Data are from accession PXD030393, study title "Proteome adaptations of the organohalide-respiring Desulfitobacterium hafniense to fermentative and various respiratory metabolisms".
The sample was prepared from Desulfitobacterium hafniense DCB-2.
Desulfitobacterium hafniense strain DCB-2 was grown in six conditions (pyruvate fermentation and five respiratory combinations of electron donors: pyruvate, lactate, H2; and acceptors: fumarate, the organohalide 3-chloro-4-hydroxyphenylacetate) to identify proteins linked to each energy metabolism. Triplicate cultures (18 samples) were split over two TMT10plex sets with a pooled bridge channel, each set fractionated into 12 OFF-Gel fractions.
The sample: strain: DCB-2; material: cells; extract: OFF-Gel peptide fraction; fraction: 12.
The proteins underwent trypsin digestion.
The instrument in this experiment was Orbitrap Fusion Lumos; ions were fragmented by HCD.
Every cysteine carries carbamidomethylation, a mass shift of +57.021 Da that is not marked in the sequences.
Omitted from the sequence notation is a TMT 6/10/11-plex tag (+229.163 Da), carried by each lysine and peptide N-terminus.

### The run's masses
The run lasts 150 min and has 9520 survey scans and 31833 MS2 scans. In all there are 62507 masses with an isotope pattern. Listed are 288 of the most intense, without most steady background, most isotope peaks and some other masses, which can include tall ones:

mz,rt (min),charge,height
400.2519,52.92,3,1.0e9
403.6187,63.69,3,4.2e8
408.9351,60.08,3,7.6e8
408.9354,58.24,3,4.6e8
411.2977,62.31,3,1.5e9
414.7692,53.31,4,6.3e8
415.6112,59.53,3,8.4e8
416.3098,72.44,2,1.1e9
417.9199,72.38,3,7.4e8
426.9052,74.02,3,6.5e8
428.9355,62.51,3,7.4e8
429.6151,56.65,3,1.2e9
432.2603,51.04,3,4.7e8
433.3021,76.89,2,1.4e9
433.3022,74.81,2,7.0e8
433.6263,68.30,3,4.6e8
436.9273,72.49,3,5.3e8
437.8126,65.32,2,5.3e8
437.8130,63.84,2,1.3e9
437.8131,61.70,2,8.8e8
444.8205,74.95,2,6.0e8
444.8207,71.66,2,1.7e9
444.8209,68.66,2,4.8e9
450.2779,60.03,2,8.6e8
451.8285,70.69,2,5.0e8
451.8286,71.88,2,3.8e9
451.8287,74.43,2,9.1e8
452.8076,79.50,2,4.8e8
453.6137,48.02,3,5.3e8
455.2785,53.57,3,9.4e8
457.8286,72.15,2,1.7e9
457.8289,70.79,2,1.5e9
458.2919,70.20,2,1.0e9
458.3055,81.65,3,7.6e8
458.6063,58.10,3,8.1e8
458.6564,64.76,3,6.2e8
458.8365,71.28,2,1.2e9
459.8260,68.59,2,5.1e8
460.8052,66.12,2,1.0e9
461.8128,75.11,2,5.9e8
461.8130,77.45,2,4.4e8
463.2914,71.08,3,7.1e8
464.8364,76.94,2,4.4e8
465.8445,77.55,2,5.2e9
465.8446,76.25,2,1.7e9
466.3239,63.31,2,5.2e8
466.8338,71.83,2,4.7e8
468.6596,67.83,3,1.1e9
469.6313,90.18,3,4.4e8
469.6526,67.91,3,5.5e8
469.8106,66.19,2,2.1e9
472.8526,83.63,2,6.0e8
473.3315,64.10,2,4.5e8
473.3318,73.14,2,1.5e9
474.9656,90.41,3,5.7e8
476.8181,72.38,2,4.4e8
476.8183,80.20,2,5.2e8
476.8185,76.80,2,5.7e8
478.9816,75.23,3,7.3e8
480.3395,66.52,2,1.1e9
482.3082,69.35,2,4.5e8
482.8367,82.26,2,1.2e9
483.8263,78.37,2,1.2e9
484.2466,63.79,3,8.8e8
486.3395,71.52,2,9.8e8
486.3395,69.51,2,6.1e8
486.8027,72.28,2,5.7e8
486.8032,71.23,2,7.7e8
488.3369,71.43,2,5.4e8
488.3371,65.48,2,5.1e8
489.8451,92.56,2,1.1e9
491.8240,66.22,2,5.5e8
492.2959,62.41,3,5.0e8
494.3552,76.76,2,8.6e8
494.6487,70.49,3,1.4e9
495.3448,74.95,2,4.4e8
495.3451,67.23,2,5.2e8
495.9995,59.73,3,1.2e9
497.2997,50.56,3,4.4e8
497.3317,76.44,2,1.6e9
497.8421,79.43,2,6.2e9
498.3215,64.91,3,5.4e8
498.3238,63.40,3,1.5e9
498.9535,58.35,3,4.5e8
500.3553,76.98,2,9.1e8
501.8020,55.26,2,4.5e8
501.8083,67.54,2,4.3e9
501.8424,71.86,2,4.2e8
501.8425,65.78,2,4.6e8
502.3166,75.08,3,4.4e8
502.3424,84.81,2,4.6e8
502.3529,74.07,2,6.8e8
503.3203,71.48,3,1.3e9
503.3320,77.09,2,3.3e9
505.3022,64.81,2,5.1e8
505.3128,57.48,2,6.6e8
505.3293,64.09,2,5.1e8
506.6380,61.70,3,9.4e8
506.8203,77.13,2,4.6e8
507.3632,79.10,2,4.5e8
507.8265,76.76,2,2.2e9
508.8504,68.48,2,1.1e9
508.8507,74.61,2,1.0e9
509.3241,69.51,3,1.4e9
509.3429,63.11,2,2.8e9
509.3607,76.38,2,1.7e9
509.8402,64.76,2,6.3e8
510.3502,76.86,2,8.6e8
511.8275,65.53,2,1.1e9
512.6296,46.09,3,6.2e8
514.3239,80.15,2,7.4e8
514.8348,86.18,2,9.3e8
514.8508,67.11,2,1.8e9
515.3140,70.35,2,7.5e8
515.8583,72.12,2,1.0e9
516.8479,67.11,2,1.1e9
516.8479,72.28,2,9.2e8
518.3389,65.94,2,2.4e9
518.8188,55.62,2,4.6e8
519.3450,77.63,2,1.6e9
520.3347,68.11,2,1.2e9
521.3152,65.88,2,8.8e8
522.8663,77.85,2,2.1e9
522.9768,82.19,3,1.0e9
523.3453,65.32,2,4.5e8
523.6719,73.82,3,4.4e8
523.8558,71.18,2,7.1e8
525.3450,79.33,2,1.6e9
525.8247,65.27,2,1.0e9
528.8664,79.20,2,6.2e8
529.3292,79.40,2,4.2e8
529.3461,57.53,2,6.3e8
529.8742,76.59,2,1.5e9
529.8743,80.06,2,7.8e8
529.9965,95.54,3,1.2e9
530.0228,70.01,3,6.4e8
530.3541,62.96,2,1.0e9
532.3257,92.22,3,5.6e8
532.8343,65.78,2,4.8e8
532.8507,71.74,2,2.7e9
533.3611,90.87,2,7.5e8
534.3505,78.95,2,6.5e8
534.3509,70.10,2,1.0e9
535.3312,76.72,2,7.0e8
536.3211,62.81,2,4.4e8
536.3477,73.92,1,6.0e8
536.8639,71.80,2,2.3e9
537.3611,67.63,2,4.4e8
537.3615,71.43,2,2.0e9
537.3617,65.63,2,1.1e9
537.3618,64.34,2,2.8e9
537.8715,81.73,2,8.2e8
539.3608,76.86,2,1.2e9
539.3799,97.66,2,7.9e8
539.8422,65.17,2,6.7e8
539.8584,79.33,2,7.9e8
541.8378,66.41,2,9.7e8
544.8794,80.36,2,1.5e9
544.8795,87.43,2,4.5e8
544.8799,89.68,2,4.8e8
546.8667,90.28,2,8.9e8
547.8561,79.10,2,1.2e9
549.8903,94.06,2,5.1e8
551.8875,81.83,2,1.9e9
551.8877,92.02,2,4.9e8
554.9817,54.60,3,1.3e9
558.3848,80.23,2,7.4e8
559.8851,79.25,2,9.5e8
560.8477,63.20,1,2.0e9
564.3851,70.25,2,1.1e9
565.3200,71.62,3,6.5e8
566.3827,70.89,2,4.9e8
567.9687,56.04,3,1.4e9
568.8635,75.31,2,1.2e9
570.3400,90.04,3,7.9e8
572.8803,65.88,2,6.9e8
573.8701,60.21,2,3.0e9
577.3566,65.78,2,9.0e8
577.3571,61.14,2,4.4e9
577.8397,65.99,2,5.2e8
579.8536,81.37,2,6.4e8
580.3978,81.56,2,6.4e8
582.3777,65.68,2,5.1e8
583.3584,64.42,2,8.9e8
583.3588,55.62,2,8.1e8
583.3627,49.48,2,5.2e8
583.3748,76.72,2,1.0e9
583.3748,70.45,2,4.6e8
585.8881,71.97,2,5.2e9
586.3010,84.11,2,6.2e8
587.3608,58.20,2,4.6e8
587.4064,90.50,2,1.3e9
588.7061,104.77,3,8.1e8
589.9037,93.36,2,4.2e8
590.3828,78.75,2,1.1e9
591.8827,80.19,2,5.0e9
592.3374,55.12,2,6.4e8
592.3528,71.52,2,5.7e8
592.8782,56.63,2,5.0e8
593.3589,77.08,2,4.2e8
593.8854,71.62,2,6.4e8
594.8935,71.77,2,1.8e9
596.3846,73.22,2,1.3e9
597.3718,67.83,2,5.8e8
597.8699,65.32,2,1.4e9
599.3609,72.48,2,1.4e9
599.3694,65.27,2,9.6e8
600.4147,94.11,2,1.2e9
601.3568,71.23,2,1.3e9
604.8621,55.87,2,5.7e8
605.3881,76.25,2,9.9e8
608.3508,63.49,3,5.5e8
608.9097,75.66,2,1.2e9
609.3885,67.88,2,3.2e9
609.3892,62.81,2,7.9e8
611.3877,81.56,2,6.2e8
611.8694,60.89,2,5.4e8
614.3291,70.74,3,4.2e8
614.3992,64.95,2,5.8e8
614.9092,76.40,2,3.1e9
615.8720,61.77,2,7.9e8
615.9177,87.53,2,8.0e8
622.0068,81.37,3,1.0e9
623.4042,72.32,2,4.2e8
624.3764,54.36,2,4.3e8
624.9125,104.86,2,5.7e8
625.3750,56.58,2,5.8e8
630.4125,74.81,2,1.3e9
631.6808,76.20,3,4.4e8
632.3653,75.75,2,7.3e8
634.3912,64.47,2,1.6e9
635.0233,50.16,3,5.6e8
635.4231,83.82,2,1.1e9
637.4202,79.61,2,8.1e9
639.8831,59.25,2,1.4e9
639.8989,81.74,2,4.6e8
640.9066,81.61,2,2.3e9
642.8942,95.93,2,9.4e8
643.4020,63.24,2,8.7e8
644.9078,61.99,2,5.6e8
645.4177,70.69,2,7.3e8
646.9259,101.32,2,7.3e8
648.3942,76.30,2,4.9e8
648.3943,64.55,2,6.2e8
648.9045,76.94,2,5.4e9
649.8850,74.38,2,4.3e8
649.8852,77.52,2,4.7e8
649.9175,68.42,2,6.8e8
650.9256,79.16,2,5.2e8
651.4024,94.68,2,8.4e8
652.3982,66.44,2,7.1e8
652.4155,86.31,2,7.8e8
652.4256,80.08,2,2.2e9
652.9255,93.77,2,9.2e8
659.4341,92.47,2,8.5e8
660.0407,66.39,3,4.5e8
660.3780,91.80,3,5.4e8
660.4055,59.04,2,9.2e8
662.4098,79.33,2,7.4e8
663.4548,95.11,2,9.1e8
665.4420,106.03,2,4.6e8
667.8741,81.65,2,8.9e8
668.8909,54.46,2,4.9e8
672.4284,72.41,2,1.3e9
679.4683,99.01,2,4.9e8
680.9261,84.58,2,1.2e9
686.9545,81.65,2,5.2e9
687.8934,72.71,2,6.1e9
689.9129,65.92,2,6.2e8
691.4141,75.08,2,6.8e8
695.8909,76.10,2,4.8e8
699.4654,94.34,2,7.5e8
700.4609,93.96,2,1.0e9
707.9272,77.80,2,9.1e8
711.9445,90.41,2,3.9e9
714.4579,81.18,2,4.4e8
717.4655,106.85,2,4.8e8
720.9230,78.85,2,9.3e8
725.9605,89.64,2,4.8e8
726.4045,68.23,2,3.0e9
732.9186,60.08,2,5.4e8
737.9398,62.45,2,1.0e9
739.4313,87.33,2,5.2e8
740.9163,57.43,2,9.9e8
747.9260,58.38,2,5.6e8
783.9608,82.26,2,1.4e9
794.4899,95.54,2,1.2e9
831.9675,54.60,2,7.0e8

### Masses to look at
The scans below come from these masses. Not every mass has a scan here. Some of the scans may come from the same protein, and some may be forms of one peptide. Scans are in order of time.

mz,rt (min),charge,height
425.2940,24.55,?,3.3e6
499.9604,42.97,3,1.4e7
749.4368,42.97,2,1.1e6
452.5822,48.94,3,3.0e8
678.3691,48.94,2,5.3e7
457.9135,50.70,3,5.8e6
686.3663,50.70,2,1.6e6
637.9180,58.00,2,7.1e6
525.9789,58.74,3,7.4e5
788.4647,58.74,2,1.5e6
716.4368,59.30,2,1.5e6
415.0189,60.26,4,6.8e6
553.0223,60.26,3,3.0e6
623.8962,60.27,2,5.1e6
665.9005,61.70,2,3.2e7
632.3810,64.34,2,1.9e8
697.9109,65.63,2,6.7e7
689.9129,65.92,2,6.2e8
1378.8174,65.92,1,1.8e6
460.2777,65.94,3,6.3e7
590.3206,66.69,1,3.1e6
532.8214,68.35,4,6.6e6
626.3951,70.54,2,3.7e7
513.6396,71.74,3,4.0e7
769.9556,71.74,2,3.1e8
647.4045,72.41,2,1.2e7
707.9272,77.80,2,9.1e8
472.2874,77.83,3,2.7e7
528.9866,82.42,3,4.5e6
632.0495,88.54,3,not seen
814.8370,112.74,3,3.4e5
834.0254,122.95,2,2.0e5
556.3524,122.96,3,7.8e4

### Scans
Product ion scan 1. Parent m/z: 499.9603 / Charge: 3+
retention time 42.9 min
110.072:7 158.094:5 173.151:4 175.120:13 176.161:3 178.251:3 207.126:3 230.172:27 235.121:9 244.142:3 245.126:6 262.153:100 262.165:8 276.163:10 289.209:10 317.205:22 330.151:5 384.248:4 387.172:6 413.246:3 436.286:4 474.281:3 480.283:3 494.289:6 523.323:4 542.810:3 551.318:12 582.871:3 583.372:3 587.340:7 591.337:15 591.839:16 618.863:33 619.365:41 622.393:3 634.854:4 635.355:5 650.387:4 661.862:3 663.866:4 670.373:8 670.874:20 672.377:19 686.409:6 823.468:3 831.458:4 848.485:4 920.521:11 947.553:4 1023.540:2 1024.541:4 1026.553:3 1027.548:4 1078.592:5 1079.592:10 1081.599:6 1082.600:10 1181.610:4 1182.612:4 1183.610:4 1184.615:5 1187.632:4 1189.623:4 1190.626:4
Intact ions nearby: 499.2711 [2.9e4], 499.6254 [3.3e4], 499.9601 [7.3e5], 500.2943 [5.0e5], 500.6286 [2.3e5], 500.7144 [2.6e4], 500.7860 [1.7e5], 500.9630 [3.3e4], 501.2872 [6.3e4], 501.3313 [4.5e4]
Proposed peptide: SPHVNKDSR
Conf.: very strong, 99%
Other candidates: none in contention
Labelled peaks: 110.072 (H immonium), 158.094 (y1-NH3), 175.120 (y1), 207.126 (PH-CO internal), 230.172 (cleaved tag), 235.121 (PH internal), 244.142 (y2-H2O), 245.126 (y2-NH3), 262.153 (y2), 276.163 (b3++), 289.209 (a1), 317.205 (b1), 474.281 (y6++), 494.289 (precursor-NH3+++), 523.323 (a3), 542.810 (y7++), 551.318 (b3), 587.340 (NKD internal), 591.337 (y8++), 591.839 (y8++ isotope), 618.863 (b7++), 619.365 (b7++ isotope), 622.393 (a4), 650.387 (b4), 686.409 (VNKD internal), 831.458 (y5-NH3), 848.485 (y5), 920.521 (PHVNKD internal), 947.553 (y6)

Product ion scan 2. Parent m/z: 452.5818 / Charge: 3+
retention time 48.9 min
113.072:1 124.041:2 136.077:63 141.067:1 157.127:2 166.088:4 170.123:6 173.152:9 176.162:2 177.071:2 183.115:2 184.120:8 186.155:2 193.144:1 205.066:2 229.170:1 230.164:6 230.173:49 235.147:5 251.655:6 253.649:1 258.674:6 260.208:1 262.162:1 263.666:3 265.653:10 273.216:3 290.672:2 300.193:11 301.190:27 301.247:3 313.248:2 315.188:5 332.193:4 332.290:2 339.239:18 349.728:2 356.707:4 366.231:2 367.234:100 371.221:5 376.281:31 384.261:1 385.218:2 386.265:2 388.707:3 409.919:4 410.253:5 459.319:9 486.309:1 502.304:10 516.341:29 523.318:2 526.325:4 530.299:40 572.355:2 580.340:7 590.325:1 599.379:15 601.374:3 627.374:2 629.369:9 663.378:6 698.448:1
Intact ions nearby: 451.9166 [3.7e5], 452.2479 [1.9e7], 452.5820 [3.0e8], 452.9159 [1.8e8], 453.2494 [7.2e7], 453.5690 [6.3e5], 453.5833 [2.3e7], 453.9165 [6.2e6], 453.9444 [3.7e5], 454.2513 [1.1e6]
Proposed peptide: HYVM[Oxidation]GM[Oxidation]K
Conf.: very strong, 99%
Other candidates: none in contention
Labelled peaks: 136.077 (Y immonium), 177.071 (M[Oxidation]G-CO internal), 184.120 (b1++), 205.066 (M[Oxidation]G internal), 230.164 (y2-CH4SO++), 230.173 (cleaved tag), 253.649 (y2-NH3++), 258.674 (y3-CH4SO++), 262.162 (y2++), 265.653 (b2++), 290.672 (y3++), 315.188 (b3++), 339.239 (a1), 367.234 (b1), 376.281 (y1), 388.707 (b4++), 459.319 (y2-CH4SO), 502.304 (a2), 516.341 (y3-CH4SO), 523.318 (y2), 530.299 (b2), 580.340 (y3), 601.374 (a3), 629.369 (b3), 663.378 (y4-CH4SO)

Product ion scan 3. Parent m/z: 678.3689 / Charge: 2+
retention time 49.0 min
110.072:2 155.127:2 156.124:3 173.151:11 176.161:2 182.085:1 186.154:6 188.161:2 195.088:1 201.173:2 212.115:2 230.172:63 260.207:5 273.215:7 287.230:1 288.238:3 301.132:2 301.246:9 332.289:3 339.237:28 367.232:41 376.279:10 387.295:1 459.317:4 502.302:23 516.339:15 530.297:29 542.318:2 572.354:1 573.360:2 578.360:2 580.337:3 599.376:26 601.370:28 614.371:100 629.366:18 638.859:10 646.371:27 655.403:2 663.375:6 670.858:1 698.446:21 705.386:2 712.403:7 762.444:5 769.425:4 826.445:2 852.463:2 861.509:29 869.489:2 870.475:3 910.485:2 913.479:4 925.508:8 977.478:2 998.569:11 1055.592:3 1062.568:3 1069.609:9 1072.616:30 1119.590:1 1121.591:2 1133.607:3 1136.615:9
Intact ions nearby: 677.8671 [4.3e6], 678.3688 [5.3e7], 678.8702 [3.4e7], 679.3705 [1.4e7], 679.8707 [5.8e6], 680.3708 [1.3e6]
The same neutral mass as scan 2, in a different charge state and at about the same time. The peaks in common include scan 2's b1, b2, b3, y1 and y3.
Proposed peptide: HYVM[Oxidation]GM[Oxidation]K
Conf.: very strong, 99%
Other candidates: none in contention
Labelled peaks: 110.072 (H immonium), 230.172 (cleaved tag), 339.237 (a1), 367.232 (b1), 376.279 (y1), 459.317 (y2-CH4SO), 502.302 (a2), 516.339 (y3-CH4SO), 530.297 (b2), 580.337 (y3), 601.370 (a3), 629.366 (b3), 646.371 (precursor-CH4SO++), 663.375 (y4-CH4SO), 712.403 (b4-CH4SO), 762.444 (y5-CH4SO), 769.425 (b5-CH4SO), 826.445 (y5), 925.508 (y6-CH4SO)

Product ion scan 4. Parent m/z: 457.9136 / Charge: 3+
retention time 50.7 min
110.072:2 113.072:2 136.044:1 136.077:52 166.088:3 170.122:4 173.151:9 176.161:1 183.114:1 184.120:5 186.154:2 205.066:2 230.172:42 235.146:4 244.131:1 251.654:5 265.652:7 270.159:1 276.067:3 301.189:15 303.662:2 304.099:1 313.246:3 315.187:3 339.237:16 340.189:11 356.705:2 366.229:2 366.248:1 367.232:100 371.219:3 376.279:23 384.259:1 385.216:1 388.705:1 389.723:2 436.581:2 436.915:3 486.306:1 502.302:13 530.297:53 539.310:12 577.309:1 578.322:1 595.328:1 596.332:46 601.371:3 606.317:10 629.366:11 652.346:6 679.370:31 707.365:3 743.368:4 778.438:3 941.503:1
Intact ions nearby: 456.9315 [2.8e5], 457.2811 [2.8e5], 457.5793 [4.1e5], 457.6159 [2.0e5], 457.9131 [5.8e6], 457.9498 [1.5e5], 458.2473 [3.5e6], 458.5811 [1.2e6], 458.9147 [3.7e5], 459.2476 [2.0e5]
Relative to scan 2, this peptide measures about 16.00 Da heavier. The peaks in common include that scan's b1, b1++, b2, b2++, b3, b3++, b4++ and y1. Shifted by that mass, divided by the ion's charge: that scan's y2 to 539.310, y2++ to 270.159, y3 to 596.332.
Proposed peptide: HYVM[Oxidation]GM[Dioxidation]K
Conf.: strong, 90%
Other candidates: none in contention
Labelled peaks: 110.072 (H immonium), 136.077 (Y immonium), 184.120 (b1++), 205.066 (M[Oxidation]G internal), 230.172 (cleaved tag), 265.652 (b2++), 270.159 (y2++), 315.187 (b3++), 339.237 (a1), 367.232 (b1), 376.279 (y1), 388.705 (b4++), 436.581 (precursor-CH4SO+++), 436.915 (precursor-CH4SO+++ isotope), 502.302 (a2), 530.297 (b2), 539.310 (y2), 578.322 (y3-H2O), 596.332 (y3), 601.371 (a3), 629.366 (b3), 679.370 (y4-CH4SO), 743.368 (y4), 778.438 (y5-CH4SO), 941.503 (y6-CH4SO)

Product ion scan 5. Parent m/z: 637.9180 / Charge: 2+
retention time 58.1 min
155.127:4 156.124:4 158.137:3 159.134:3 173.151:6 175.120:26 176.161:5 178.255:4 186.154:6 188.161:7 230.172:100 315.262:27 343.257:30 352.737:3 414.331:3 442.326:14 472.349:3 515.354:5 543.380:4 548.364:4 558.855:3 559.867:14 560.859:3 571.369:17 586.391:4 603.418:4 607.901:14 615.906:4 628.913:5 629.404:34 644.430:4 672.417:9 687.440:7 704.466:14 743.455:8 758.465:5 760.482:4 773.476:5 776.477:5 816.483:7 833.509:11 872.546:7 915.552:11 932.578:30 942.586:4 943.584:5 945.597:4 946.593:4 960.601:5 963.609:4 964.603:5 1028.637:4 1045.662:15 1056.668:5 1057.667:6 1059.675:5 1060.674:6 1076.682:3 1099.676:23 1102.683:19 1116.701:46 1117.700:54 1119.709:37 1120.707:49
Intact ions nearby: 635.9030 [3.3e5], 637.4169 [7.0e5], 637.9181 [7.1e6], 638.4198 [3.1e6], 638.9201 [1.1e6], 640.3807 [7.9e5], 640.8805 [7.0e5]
Proposed peptide: IVETAKR
Conf.: very strong, 99%
Other candidates: none in contention
Labelled peaks: 175.120 (y1), 230.172 (cleaved tag), 315.262 (a1), 343.257 (b1), 352.737 (y4++), 414.331 (a2), 442.326 (b2), 515.354 (y2-NH3), 543.380 (a3), 571.369 (b3), 586.391 (y3-NH3), 603.418 (y3), 628.913 (precursor-H2O++), 629.404 (precursor-NH3++), 672.417 (b4), 687.440 (y4-NH3), 704.466 (y4), 743.455 (b5), 816.483 (y5-NH3), 833.509 (y5), 915.552 (y6-NH3), 932.578 (y6)

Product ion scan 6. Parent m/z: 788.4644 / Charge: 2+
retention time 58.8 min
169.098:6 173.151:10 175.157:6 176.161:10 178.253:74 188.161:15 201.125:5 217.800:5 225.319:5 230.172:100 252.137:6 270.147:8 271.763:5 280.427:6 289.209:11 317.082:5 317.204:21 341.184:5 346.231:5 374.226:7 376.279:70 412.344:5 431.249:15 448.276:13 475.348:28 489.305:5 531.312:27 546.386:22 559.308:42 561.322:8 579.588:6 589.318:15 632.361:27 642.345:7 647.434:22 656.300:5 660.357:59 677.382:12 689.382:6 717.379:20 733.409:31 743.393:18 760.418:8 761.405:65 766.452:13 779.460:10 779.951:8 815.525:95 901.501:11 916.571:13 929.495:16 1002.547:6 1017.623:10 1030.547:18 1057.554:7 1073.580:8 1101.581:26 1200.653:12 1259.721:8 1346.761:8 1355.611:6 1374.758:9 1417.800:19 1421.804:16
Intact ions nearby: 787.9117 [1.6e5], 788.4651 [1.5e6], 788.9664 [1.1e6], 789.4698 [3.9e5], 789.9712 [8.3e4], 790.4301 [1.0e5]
Proposed peptide: SGGQTTPATAVK
Conf.: very strong, 99%
Other candidates: none in contention
Labelled peaks: 169.098 (PA internal), 230.172 (cleaved tag), 252.137 (TPA-H2O internal), 270.147 (TPA internal), 289.209 (a1), 317.204 (b1), 341.184 (PATA internal), 346.231 (a2), 374.226 (b2), 376.279 (y1), 431.249 (b3), 475.348 (y2), 531.312 (a4), 546.386 (y3), 559.308 (b4), 632.361 (a5), 642.345 (b5-H2O), 647.434 (y4), 660.357 (b5), 733.409 (a6), 743.393 (b6-H2O), 761.405 (b6), 779.460 (precursor-H2O++), 779.951 (precursor-NH3++), 815.525 (y6), 901.501 (a8), 916.571 (y7), 929.495 (b8), 1002.547 (a9), 1017.623 (y8), 1030.547 (b9), 1073.580 (a10), 1101.581 (b10), 1200.653 (b11), 1259.721 (y11)

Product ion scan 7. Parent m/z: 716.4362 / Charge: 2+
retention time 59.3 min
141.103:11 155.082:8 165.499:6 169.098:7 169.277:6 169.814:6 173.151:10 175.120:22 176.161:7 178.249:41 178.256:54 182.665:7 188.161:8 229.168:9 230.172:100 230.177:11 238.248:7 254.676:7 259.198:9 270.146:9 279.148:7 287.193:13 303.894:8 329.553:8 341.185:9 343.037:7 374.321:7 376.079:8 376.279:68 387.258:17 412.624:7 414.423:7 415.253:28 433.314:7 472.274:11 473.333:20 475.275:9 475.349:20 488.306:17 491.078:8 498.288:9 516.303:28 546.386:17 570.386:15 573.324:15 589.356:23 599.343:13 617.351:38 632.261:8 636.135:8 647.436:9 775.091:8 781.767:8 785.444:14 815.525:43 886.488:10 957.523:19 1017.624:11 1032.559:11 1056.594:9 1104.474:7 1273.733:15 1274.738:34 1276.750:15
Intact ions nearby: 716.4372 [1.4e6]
Compared with scan 6, this peptide measures about 144.06 Da lighter. Recurring here: that scan's y1, y2, y3, y4, y6 and y8. Shifted by that mass: that scan's b3 to 287.193 (b1 here), b4 to 415.253 (b2 here), b5 to 516.303 (b3 here), b6 to 617.351 (b4 here), b8 to 785.444 (b6 here).
Proposed peptide: GQTTPATAVK
Conf.: very strong, 99%
Other candidates: none in contention
Labelled peaks: 230.172 (cleaved tag), 259.198 (a1), 270.146 (TPA internal), 287.193 (b1), 341.185 (PATA internal), 376.279 (y1), 387.258 (a2), 415.253 (b2), 475.349 (y2), 488.306 (a3), 498.288 (b3-H2O), 516.303 (b3), 546.386 (y3), 589.356 (a4), 599.343 (b4-H2O), 617.351 (b4), 647.436 (y4), 785.444 (b6), 815.525 (y6), 886.488 (b7), 957.523 (b8), 1017.624 (y8), 1056.594 (b9)

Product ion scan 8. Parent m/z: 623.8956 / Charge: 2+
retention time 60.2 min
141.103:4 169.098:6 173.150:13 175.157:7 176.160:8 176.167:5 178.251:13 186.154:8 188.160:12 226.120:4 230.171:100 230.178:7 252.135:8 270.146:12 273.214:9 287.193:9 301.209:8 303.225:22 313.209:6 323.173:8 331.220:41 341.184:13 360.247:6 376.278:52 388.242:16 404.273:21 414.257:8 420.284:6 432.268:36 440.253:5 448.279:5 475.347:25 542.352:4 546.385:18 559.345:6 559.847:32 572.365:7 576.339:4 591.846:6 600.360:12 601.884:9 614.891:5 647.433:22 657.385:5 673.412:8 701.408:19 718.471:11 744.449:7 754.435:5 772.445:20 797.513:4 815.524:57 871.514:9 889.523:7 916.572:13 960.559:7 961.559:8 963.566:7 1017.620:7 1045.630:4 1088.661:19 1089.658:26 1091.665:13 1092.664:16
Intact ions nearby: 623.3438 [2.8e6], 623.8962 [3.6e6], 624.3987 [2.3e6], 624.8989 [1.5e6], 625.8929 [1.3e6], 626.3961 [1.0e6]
Relative to scan 7, the neutral mass is about 185.08 Da lighter. Shared peaks include that scan's y1, y2, y3, y4 and y6. Moved by the same mass: that scan's b3 to 331.220 (b1 here), b4 to 432.268 (b2 here), b6 to 600.360 (b4 here), b7 to 701.408 (b5 here), b8 to 772.445 (b6 here).
Proposed peptide: TTPATAVK
Conf.: very strong, 99%
Other candidates: none in contention
Labelled peaks: 141.103 (PA-CO internal), 169.098 (PA internal), 230.171 (cleaved tag), 252.135 (TPA-H2O internal), 270.146 (TPA internal), 303.225 (a1), 331.220 (b1), 341.184 (PATA internal), 376.278 (y1), 404.273 (a2), 414.257 (b2-H2O), 432.268 (b2), 440.253 (PATAV internal), 475.347 (y2), 546.385 (y3), 572.365 (a4), 600.360 (b4), 614.891 (precursor-H2O++), 647.433 (y4), 673.412 (a5), 701.408 (b5), 718.471 (y5), 744.449 (a6), 754.435 (b6-H2O), 772.445 (b6), 797.513 (y6-H2O), 815.524 (y6), 871.514 (b7), 916.572 (y7)

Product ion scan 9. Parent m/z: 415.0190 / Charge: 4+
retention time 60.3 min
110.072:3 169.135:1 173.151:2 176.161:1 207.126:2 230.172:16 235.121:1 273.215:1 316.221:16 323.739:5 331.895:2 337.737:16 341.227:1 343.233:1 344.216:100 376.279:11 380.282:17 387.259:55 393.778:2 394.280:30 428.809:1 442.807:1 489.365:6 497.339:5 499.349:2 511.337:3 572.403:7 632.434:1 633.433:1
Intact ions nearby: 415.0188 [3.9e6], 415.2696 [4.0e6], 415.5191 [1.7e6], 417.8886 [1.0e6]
Proposed peptide: SKIPHM[Oxidation]IK
Conf.: very strong, 99%
Other candidates: none in contention
Labelled peaks: 110.072 (H immonium), 230.172 (cleaved tag), 337.737 (b2++), 341.227 (b5+++), 376.279 (y1), 394.280 (b3++), 442.807 (b4++), 489.365 (y2), 511.337 (b5++), 572.403 (y3-CH4SO)

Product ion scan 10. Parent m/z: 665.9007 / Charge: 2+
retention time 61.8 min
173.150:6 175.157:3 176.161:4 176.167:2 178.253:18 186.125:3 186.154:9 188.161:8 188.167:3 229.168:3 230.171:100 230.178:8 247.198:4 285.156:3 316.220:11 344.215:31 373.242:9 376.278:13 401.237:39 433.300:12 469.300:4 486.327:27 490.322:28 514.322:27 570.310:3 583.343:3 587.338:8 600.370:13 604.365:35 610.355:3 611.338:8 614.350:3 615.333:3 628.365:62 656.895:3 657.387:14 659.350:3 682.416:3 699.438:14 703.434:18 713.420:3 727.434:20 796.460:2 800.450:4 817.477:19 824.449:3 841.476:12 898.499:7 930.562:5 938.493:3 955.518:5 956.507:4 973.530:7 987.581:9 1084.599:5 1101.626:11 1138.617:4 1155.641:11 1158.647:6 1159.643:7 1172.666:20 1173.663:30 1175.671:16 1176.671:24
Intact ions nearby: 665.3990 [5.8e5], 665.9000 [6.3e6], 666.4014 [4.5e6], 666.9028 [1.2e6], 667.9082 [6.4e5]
Proposed peptide: NGLNVNGGK
Conf.: very strong, 99%
Other candidates: none in contention
Labelled peaks: 230.171 (cleaved tag), 285.156 (GLN internal), 316.220 (a1), 344.215 (b1), 373.242 (a2), 376.278 (y1), 401.237 (b2), 433.300 (y2), 486.327 (a3), 490.322 (y3), 514.322 (b3), 587.338 (y4-NH3), 600.370 (a4), 604.365 (y4), 610.355 (b4-H2O), 611.338 (b4-NH3), 628.365 (b4), 656.895 (precursor-H2O++), 657.387 (precursor-NH3++), 699.438 (a5), 703.434 (y5), 727.434 (b5), 800.450 (y6-NH3), 817.477 (y6), 824.449 (b6-NH3), 841.476 (b6), 898.499 (b7), 930.562 (y7), 938.493 (b8-NH3), 955.518 (b8), 987.581 (y8)

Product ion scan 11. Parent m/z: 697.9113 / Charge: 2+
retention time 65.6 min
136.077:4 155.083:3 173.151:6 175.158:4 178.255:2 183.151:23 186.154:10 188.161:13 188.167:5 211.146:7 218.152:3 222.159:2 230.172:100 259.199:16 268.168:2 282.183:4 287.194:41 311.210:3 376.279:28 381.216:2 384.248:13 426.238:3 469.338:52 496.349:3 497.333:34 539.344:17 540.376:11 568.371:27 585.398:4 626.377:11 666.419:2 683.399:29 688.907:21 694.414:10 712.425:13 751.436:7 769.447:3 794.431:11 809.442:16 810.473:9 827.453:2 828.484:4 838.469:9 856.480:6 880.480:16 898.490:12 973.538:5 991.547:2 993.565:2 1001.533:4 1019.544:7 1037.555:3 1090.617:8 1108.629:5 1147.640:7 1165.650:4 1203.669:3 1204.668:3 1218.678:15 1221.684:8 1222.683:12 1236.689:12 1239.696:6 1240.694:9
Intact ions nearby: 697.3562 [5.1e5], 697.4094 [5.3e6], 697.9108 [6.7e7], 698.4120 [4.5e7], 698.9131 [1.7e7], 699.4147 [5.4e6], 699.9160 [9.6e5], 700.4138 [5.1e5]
Proposed peptide: unidentified

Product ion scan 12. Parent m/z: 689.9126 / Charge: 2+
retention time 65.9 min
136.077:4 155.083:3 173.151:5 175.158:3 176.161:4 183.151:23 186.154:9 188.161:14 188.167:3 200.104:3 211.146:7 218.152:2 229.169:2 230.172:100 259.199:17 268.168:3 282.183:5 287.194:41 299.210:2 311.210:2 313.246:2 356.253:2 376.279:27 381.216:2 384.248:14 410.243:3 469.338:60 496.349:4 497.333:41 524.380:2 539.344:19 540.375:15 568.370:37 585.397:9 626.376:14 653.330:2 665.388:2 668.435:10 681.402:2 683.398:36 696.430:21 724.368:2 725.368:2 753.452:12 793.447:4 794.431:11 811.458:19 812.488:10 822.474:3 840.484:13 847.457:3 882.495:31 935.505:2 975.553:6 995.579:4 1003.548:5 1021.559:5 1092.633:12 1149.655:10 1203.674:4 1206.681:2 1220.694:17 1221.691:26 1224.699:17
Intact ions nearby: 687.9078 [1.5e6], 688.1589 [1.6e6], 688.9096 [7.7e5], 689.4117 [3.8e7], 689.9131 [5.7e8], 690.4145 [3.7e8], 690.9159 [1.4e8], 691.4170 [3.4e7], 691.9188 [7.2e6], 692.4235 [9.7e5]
Proposed peptide: GPIAQGSYK
Conf.: very strong, 99%
Other candidates: none in contention
Labelled peaks: 136.077 (Y immonium), 183.151 (PI-CO internal), 200.104 (AQ internal), 211.146 (PI internal), 230.172 (cleaved tag), 259.199 (a1), 282.183 (PIA internal), 287.194 (b1), 356.253 (a2), 376.279 (y1), 384.248 (b2), 410.243 (PIAQ internal), 469.338 (a3), 497.333 (b3), 539.344 (y2), 540.375 (a4), 568.370 (b4), 626.376 (y3), 665.388 (y4-H2O), 668.435 (a5), 681.402 (precursor-NH3++), 683.398 (y4), 696.430 (b5), 753.452 (b6), 793.447 (y5-H2O), 794.431 (y5-NH3), 811.458 (y5), 812.488 (a7), 822.474 (b7-H2O), 840.484 (b7), 882.495 (y6), 975.553 (a8), 995.579 (y7), 1003.548 (b8), 1092.633 (y8)

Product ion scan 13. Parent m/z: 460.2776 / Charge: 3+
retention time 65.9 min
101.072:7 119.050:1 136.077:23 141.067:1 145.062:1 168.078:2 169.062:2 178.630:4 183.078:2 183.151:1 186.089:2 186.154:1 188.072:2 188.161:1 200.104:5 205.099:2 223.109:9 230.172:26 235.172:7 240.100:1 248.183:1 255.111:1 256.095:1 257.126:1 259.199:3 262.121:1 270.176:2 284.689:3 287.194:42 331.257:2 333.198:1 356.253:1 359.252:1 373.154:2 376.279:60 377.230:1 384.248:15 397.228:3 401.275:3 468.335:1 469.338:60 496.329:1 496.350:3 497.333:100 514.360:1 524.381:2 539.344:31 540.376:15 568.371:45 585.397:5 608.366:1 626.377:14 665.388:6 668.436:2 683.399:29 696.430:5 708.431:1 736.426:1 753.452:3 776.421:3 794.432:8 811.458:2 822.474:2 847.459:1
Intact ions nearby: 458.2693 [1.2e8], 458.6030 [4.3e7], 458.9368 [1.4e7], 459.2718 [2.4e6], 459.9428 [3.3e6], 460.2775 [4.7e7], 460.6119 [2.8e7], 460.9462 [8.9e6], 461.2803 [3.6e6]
Same neutral mass as scan 12, at another charge and at about the same time. The peaks in common include scan 12's b4, b5, b6, y1, y2, y3, y4 and y5.
Proposed peptide: GPIAQGSYK
Conf.: very strong, 99%
Other candidates: none in contention
Labelled peaks: 101.072 (Q immonium), 136.077 (Y immonium), 145.062 (GS internal), 186.089 (QG internal), 200.104 (AQ internal), 230.172 (cleaved tag), 257.126 (AQG internal), 259.199 (a1), 270.176 (y2++), 287.194 (b1), 333.198 (y4-H2O++), 356.253 (a2), 359.252 (y1-NH3), 376.279 (y1), 384.248 (b2), 397.228 (y5-H2O++), 469.338 (a3), 497.333 (b3), 539.344 (y2), 540.376 (a4), 568.371 (b4), 608.366 (y3-H2O), 626.377 (y3), 665.388 (y4-H2O), 668.436 (a5), 683.399 (y4), 696.430 (b5), 736.426 (b6-NH3), 753.452 (b6), 794.432 (y5-NH3), 811.458 (y5), 822.474 (b7-H2O)

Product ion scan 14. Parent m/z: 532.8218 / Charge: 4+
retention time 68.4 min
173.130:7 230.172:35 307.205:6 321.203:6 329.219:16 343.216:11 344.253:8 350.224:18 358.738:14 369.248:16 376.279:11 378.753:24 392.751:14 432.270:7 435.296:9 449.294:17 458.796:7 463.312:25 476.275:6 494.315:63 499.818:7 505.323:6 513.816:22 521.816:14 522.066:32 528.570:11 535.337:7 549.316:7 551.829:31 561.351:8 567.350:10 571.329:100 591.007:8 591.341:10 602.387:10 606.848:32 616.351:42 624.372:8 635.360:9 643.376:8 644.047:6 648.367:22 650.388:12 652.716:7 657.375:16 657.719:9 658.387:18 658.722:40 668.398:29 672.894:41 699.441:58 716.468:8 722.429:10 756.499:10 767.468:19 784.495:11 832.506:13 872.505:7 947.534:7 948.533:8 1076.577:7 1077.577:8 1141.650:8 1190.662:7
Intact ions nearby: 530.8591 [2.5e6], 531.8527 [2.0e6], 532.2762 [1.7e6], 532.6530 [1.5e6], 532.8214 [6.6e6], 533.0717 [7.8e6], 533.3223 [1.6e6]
Proposed peptide: RPTTVLEDATVPRSK
Conf.: very strong, 99%
Other candidates: none in contention
Labelled peaks: 230.172 (cleaved tag), 343.216 (b4++), 350.224 (y4-NH3++), 358.738 (y4++), 376.279 (y1), 392.751 (b5++), 449.294 (b6++), 458.796 (y6++), 463.312 (y2), 494.315 (y7++), 513.816 (b7++), 528.570 (precursor-NH3++++), 549.316 (y13+++), 551.829 (y8++), 567.350 (b3-NH3), 571.329 (b8++), 602.387 (y3-NH3), 606.848 (b9++), 616.351 (y9++), 648.367 (b10-H2O++), 657.375 (b10++), 668.398 (b4-NH3), 672.894 (y10++), 699.441 (y4-NH3), 716.468 (y4), 722.429 (y11++), 756.499 (a5), 767.468 (b5-NH3), 784.495 (b5), 1141.650 (b8)

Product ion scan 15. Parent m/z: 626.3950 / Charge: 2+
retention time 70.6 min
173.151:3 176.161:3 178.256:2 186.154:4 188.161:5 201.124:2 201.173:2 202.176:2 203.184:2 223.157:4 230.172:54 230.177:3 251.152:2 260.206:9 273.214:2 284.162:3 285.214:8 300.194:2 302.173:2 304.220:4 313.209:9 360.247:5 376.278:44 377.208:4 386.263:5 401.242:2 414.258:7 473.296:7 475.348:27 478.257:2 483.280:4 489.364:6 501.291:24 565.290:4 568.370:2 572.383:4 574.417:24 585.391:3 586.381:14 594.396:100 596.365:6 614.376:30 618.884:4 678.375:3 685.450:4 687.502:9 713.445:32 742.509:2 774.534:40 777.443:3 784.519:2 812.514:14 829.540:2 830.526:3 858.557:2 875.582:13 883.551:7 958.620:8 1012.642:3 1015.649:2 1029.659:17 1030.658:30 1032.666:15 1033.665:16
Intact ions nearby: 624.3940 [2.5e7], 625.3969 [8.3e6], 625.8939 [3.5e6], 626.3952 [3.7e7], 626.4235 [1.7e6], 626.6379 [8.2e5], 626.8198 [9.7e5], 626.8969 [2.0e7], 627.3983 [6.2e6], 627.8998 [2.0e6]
Proposed peptide: M[Oxidation]TSIVVK
Conf.: very strong, 99%
Other candidates: none in contention
Labelled peaks: 230.172 (cleaved tag), 284.162 (TSI-H2O internal), 300.194 (SIV internal), 302.173 (TSI internal), 376.278 (y1), 377.208 (b1), 401.242 (TSIV internal), 414.258 (b2-CH4SO), 475.348 (y2), 478.257 (b2), 501.291 (b3-CH4SO), 565.290 (b3), 574.417 (y3), 594.396 (precursor-CH4SO++), 614.376 (b4-CH4SO), 678.375 (b4), 687.502 (y4), 713.445 (b5-CH4SO), 774.534 (y5), 777.443 (b5), 812.514 (b6-CH4SO), 858.557 (y6-NH3), 875.582 (y6)

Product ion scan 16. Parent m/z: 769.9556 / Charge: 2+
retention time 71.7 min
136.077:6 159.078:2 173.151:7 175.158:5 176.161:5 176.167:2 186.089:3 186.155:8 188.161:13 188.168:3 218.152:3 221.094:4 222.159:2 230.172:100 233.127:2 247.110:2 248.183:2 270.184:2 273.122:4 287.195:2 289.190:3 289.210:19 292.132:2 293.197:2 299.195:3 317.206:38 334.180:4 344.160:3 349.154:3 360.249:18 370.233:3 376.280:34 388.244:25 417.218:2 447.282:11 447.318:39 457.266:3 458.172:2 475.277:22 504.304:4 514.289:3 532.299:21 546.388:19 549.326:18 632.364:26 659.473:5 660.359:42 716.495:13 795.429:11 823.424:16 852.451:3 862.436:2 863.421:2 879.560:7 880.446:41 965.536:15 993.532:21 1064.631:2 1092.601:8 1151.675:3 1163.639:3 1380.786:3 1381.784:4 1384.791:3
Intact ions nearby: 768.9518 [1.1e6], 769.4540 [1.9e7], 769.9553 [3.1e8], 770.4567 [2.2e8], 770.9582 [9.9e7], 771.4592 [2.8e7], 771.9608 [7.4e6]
Proposed peptide: SASGQYGLVAK
Conf.: very strong, 99%
Other candidates: none in contention
Labelled peaks: 136.077 (Y immonium), 159.078 (AS internal), 186.089 (GQ internal), 221.094 (YG internal), 230.172 (cleaved tag), 270.184 (GLV internal), 273.122 (SGQ internal), 289.210 (a1), 292.132 (QY internal), 317.206 (b1), 334.180 (YGL internal), 344.160 (ASGQ internal), 349.154 (GQY internal), 360.249 (a2), 370.233 (b2-H2O), 376.280 (y1), 388.244 (b2), 447.282 (a3), 447.318 (y2), 457.266 (b3-H2O), 475.277 (b3), 504.304 (a4), 514.289 (b4-H2O), 532.299 (b4), 546.388 (y3), 632.364 (a5), 659.473 (y4), 660.359 (b5), 716.495 (y5), 795.429 (a6), 823.424 (b6), 852.451 (a7), 862.436 (b7-H2O), 863.421 (b7-NH3), 879.560 (y6), 880.446 (b7), 965.536 (a8), 993.532 (b8), 1092.601 (b9), 1151.675 (y9), 1163.639 (b10)

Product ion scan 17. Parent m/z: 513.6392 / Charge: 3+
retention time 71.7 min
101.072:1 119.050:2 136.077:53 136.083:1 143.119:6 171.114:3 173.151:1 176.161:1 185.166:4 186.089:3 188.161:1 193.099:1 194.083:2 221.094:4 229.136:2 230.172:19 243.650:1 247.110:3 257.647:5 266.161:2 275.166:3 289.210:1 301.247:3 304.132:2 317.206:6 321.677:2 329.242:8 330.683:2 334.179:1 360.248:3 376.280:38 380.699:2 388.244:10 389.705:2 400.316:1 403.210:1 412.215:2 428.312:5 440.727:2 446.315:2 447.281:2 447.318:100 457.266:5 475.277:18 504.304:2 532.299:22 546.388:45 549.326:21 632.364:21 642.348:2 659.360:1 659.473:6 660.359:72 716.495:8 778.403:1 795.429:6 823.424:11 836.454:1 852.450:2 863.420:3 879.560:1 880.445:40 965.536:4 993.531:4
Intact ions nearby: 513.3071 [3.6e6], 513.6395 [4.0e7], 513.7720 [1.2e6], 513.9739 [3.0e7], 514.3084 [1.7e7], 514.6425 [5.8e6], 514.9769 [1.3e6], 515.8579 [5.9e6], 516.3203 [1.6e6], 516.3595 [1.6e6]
The same neutral mass as scan 16, in a different charge state and at about the same time. The peaks in common include that scan's b7, b8, y1, y2, y3, y4, y5 and y6.
Proposed peptide: SASGQYGLVAK
Conf.: very strong, 99%
Other candidates: none in contention
Labelled peaks: 101.072 (Q immonium), 136.077 (Y immonium), 143.119 (GL-CO internal), 171.114 (GL internal), 186.089 (GQ internal), 193.099 (YG-CO internal), 221.094 (YG internal), 230.172 (cleaved tag), 289.210 (a1), 317.206 (b1), 334.179 (YGL internal), 360.248 (a2), 376.280 (y1), 388.244 (b2), 447.281 (a3), 447.318 (y2), 457.266 (b3-H2O), 475.277 (b3), 504.304 (a4), 532.299 (b4), 546.388 (y3), 632.364 (a5), 642.348 (b5-H2O), 659.473 (y4), 660.359 (b5), 716.495 (y5), 795.429 (a6), 823.424 (b6), 852.450 (a7), 863.420 (b7-NH3), 879.560 (y6), 880.445 (b7), 965.536 (a8), 993.531 (b8)

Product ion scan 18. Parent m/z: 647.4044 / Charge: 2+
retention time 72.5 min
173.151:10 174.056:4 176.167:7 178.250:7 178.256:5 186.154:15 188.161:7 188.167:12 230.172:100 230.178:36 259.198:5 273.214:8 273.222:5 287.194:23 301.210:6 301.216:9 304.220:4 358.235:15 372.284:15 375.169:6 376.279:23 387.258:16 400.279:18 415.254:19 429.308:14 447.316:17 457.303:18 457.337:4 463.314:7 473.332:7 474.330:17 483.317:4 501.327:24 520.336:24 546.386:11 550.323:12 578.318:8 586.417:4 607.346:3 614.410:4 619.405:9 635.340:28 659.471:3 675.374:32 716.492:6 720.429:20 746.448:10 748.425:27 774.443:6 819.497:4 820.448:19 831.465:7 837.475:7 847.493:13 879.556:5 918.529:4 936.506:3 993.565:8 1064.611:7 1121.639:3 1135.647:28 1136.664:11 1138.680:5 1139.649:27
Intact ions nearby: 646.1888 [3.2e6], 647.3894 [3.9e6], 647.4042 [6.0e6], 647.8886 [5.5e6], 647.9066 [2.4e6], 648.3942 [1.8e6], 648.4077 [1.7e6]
Relative to scan 17, the neutral mass is about 245.10 Da lighter. The peaks in common include that scan's y1, y2, y3, y4, y5 and y6. Shifted by that mass: scan 17's b4 to 287.194 (b1 here), b5 to 415.254 (b2 here), b6 to 578.318 (b3 here), b7 to 635.340 (b4 here), b8 to 748.425 (b5 here).
Proposed peptide: GQYGLVAK
Conf.: very strong, 99%
Other candidates: none in contention
Labelled peaks: 230.172 (cleaved tag), 259.198 (a1), 287.194 (b1), 376.279 (y1), 387.258 (a2), 415.254 (b2), 429.308 (y2-H2O), 447.316 (y2), 546.386 (y3), 550.323 (a3), 578.318 (b3), 607.346 (a4), 635.340 (b4), 659.471 (y4), 716.492 (y5), 720.429 (a5), 748.425 (b5), 819.497 (a6), 847.493 (b6), 879.556 (y6), 918.529 (b7)

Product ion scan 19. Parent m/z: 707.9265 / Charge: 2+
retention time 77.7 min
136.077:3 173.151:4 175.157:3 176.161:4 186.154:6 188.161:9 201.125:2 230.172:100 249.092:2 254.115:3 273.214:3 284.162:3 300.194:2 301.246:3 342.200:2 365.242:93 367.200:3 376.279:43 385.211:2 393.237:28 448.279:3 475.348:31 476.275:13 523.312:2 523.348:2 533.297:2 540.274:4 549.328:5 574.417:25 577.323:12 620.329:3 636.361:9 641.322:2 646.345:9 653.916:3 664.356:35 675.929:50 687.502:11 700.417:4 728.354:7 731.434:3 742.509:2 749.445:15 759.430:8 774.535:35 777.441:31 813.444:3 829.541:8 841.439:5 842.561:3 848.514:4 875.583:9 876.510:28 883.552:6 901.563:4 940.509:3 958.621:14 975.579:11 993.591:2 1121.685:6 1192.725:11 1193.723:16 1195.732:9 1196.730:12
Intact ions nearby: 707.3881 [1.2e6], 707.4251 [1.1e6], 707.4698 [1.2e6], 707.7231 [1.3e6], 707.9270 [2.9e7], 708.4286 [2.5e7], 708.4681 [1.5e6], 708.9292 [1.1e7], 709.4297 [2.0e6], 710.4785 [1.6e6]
Against scan 15, the neutral mass is about 163.06 Da heavier. Recurring here: that scan's y1, y2, y3, y4, y5 and y6. Moved by the same mass: that scan's b1 to 540.274 (b2 here), b2 to 641.322 (b3 here), b3 to 728.354 (b4 here), b4 to 841.439 (b5 here), b5 to 940.509 (b6 here).
Proposed peptide: YM[Oxidation]TSIVVK
Conf.: very strong, 99%
Other candidates: none in contention
Labelled peaks: 136.077 (Y immonium), 230.172 (cleaved tag), 300.194 (SIV internal), 365.242 (a1), 376.279 (y1), 393.237 (b1), 475.348 (y2), 476.275 (b2-CH4SO), 540.274 (b2), 574.417 (y3), 577.323 (b3-CH4SO), 641.322 (b3), 664.356 (b4-CH4SO), 675.929 (precursor-CH4SO++), 687.502 (y4), 728.354 (b4), 774.535 (y5), 777.441 (b5-CH4SO), 813.444 (a5), 841.439 (b5), 875.583 (y6), 876.510 (b6-CH4SO), 940.509 (b6), 958.621 (y7-CH4SO), 975.579 (b7-CH4SO)

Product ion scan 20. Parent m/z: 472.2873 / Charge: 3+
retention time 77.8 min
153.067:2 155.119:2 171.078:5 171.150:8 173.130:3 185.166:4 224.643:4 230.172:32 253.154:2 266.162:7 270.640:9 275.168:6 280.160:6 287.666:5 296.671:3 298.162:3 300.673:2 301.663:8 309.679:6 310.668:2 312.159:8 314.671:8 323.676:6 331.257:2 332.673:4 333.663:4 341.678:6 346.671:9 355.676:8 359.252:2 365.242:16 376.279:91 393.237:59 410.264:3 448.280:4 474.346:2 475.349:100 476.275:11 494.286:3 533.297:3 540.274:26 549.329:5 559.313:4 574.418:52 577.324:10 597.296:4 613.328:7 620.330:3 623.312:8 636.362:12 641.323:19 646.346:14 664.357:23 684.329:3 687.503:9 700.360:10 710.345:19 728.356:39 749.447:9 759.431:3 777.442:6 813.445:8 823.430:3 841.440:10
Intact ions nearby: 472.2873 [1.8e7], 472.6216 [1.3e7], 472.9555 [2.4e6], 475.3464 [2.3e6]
The same neutral mass as scan 19, in a different charge state and at about the same time. Shared peaks include scan 19's b2, b3, b4, b5, y1, y2, y3 and y4.
Proposed peptide: YM[Oxidation]TSIVVK
Conf.: very strong, 99%
Other candidates: none in contention
Labelled peaks: 230.172 (cleaved tag), 359.252 (y1-NH3), 365.242 (a1), 376.279 (y1), 393.237 (b1), 475.349 (y2), 476.275 (b2-CH4SO), 540.274 (b2), 574.418 (y3), 577.324 (b3-CH4SO), 613.328 (a3), 623.312 (b3-H2O), 641.323 (b3), 664.357 (b4-CH4SO), 687.503 (y4), 700.360 (a4), 710.345 (b4-H2O), 728.356 (b4), 777.442 (b5-CH4SO), 813.445 (a5), 823.430 (b5-H2O), 841.440 (b5)

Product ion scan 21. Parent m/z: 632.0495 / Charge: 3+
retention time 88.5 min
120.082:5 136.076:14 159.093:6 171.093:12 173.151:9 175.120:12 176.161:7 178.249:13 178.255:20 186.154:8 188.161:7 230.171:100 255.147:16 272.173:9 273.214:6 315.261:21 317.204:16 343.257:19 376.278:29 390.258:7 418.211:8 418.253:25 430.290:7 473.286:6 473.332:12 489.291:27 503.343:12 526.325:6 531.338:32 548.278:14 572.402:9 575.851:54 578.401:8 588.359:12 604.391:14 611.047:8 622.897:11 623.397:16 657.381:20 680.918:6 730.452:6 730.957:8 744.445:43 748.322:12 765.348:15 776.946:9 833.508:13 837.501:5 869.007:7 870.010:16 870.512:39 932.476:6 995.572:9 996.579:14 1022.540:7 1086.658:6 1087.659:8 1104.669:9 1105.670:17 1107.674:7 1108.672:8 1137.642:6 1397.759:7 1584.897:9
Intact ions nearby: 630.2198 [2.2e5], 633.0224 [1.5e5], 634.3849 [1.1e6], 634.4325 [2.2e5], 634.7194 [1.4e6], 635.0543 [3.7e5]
Proposed peptide: IATKYDLPVYPR
Conf.: very strong, 99%
Other candidates: none in contention
Labelled peaks: 136.076 (Y immonium), 175.120 (y1), 230.171 (cleaved tag), 255.147 (y2-NH3), 272.173 (y2), 315.261 (a1), 343.257 (b1), 418.211 (y3-NH3), 575.851 (b6++), 680.918 (b8++), 730.452 (b9++), 730.957 (b9++ isotope), 744.445 (y6), 1022.540 (y8)

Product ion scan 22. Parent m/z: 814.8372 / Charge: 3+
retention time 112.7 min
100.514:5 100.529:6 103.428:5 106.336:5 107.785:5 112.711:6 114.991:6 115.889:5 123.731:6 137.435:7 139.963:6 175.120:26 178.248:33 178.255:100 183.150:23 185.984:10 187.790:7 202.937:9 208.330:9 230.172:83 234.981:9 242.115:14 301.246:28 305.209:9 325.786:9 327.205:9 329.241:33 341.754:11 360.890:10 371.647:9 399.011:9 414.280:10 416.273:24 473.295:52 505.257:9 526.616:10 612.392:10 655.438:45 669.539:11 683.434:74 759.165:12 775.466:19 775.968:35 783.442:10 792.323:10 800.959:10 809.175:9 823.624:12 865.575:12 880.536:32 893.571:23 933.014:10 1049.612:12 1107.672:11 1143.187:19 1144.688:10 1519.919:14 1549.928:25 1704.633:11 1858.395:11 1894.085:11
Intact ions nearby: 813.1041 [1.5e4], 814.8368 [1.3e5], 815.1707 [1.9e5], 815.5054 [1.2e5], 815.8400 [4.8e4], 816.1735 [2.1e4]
Proposed peptide: VSGPIPLPTEKSIYTILR
Conf.: moderate, 75%
Other candidates: something unlisted (very weak, 25%)
Labelled peaks: 175.120 (y1), 230.172 (cleaved tag), 242.115 (SGP internal), 301.246 (a1), 329.241 (b1), 416.273 (b2), 473.295 (b3), 655.438 (a5), 683.434 (b5), 775.466 (y11++), 865.575 (a7), 880.536 (y13++), 893.571 (b7), 1549.928 (y11)

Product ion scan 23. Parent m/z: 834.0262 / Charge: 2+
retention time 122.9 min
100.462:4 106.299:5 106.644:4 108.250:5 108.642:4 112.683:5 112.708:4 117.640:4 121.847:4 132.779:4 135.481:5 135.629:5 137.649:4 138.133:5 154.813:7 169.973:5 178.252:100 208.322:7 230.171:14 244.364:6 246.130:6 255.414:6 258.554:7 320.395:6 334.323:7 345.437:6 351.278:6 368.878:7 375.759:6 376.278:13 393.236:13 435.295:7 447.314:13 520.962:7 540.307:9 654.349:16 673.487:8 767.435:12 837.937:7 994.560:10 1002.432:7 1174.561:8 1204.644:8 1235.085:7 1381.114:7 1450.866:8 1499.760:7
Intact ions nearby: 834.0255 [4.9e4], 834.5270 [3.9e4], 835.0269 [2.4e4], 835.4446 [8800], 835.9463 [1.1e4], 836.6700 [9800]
Proposed peptide: YFNLVQLIAK
Conf.: very strong, 99%
Other candidates: none in contention
Labelled peaks: 230.171 (cleaved tag), 376.278 (y1), 393.236 (b1), 447.314 (y2), 540.307 (b2), 654.349 (b3), 673.487 (y4), 767.435 (b4), 994.560 (b6)

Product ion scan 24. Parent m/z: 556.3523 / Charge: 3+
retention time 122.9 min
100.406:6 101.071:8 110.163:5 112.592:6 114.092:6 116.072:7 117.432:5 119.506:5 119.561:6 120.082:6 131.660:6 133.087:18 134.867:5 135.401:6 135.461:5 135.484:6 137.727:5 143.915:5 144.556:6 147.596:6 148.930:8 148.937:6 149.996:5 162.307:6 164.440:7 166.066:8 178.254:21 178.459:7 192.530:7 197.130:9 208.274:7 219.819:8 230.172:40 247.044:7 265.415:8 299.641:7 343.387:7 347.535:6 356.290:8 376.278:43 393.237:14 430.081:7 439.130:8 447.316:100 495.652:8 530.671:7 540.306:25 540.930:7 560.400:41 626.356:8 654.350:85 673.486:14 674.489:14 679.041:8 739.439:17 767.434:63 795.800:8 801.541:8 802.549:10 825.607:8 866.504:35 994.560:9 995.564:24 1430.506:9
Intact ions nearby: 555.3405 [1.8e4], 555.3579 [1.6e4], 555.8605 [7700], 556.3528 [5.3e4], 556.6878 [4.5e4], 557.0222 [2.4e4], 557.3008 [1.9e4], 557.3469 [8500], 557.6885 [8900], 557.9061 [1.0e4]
Same neutral mass as scan 23, in a different charge state and at about the same time. Recurring here: scan 23's b1, b2, b3, b4, b6, y1, y2 and y4.
Proposed peptide: YFNLVQLIAK
Conf.: very strong, 99%
Other candidates: none in contention
Labelled peaks: 101.071 (Q immonium), 120.082 (F immonium), 230.172 (cleaved tag), 376.278 (y1), 393.237 (b1), 447.316 (y2), 540.306 (b2), 560.400 (y3), 626.356 (a3), 654.350 (b3), 673.486 (y4), 739.439 (a4), 767.434 (b4), 801.541 (y5), 866.504 (b5), 994.560 (b6)

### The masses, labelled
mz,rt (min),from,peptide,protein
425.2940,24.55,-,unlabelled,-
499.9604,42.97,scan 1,SPHVNKDSR,rpsJ
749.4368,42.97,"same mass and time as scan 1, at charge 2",SPHVNKDSR,rpsJ
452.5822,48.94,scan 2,HYVM[Oxidation]GM[Oxidation]K,FAD linked oxidase domain protein (B8FWM1)
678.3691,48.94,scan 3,HYVM[Oxidation]GM[Oxidation]K,FAD linked oxidase domain protein (B8FWM1)
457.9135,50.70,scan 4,HYVM[Oxidation]GM[Dioxidation]K,FAD linked oxidase domain protein (B8FWM1)
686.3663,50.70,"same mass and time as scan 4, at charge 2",HYVM[Oxidation]GM[Dioxidation]K,FAD linked oxidase domain protein (B8FWM1)
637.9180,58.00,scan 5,IVETAKR,rpsJ
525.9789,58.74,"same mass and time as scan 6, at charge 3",SGGQTTPATAVK,"Major membrane immunogen, membrane-anchored lipoprotein (B8FP30)"
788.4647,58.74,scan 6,SGGQTTPATAVK,"Major membrane immunogen, membrane-anchored lipoprotein (B8FP30)"
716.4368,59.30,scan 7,GQTTPATAVK,"Major membrane immunogen, membrane-anchored lipoprotein (B8FP30)"
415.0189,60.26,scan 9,SKIPHM[Oxidation]IK,FAD linked oxidase domain protein (B8FWM1)
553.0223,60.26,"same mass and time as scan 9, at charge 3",SKIPHM[Oxidation]IK,FAD linked oxidase domain protein (B8FWM1)
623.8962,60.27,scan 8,TTPATAVK,"Major membrane immunogen, membrane-anchored lipoprotein (B8FP30)"
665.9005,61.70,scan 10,NGLNVNGGK,"Major membrane immunogen, membrane-anchored lipoprotein (B8FP30)"
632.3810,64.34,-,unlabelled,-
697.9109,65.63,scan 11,unlabelled,-
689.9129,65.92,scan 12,GPIAQGSYK,"Major membrane immunogen, membrane-anchored lipoprotein (B8FP30)"
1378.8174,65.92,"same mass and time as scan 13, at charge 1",GPIAQGSYK,"Major membrane immunogen, membrane-anchored lipoprotein (B8FP30)"
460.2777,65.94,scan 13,GPIAQGSYK,"Major membrane immunogen, membrane-anchored lipoprotein (B8FP30)"
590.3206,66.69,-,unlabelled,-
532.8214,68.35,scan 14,RPTTVLEDATVPRSK,FAD linked oxidase domain protein (B8FWM1)
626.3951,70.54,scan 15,M[Oxidation]TSIVVK,"Major membrane immunogen, membrane-anchored lipoprotein (B8FP30)"
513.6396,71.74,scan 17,SASGQYGLVAK,"Major membrane immunogen, membrane-anchored lipoprotein (B8FP30)"
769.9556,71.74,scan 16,SASGQYGLVAK,"Major membrane immunogen, membrane-anchored lipoprotein (B8FP30)"
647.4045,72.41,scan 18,GQYGLVAK,"Major membrane immunogen, membrane-anchored lipoprotein (B8FP30)"
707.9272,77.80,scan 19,YM[Oxidation]TSIVVK,"Major membrane immunogen, membrane-anchored lipoprotein (B8FP30)"
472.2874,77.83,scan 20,YM[Oxidation]TSIVVK,"Major membrane immunogen, membrane-anchored lipoprotein (B8FP30)"
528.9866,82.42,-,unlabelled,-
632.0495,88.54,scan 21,IATKYDLPVYPR,FAD linked oxidase domain protein (B8FWM1)
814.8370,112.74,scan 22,VSGPIPLPTEKSIYTILR (uncertain),"rpsJ, if the peptide is right"
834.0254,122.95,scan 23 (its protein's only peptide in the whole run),YFNLVQLIAK,Methyltransferase type 11 (B8FR67) (rests on one peptide)
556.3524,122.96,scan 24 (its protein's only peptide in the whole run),YFNLVQLIAK,Methyltransferase type 11 (B8FR67) (rests on one peptide)

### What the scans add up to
- Scans 1 and 5: 2 peptides of Small ribosomal subunit protein uS10 (rpsJ, B8G1W5). These scans cover residues 25-31 and 54-62 of its 102 residues. Scan 22 may belong here too.
- Scans 2, 3, 4, 9, 14 and 21: 4 peptides of FAD linked oxidase domain protein (Dhaf_4518, B8FWM1). These scans cover residues 60-71, 163-169 and 335-355 of its 462 residues.
- Scans 6, 7, 8, 10, 12, 13, 15, 16, 17, 18, 19 and 20: 9 peptides of Major membrane immunogen, membrane-anchored lipoprotein (Dhaf_1503, B8FP30). These scans cover residues 23-34, 92-102, 205-213, 289-297 and 314-321 of its 415 residues.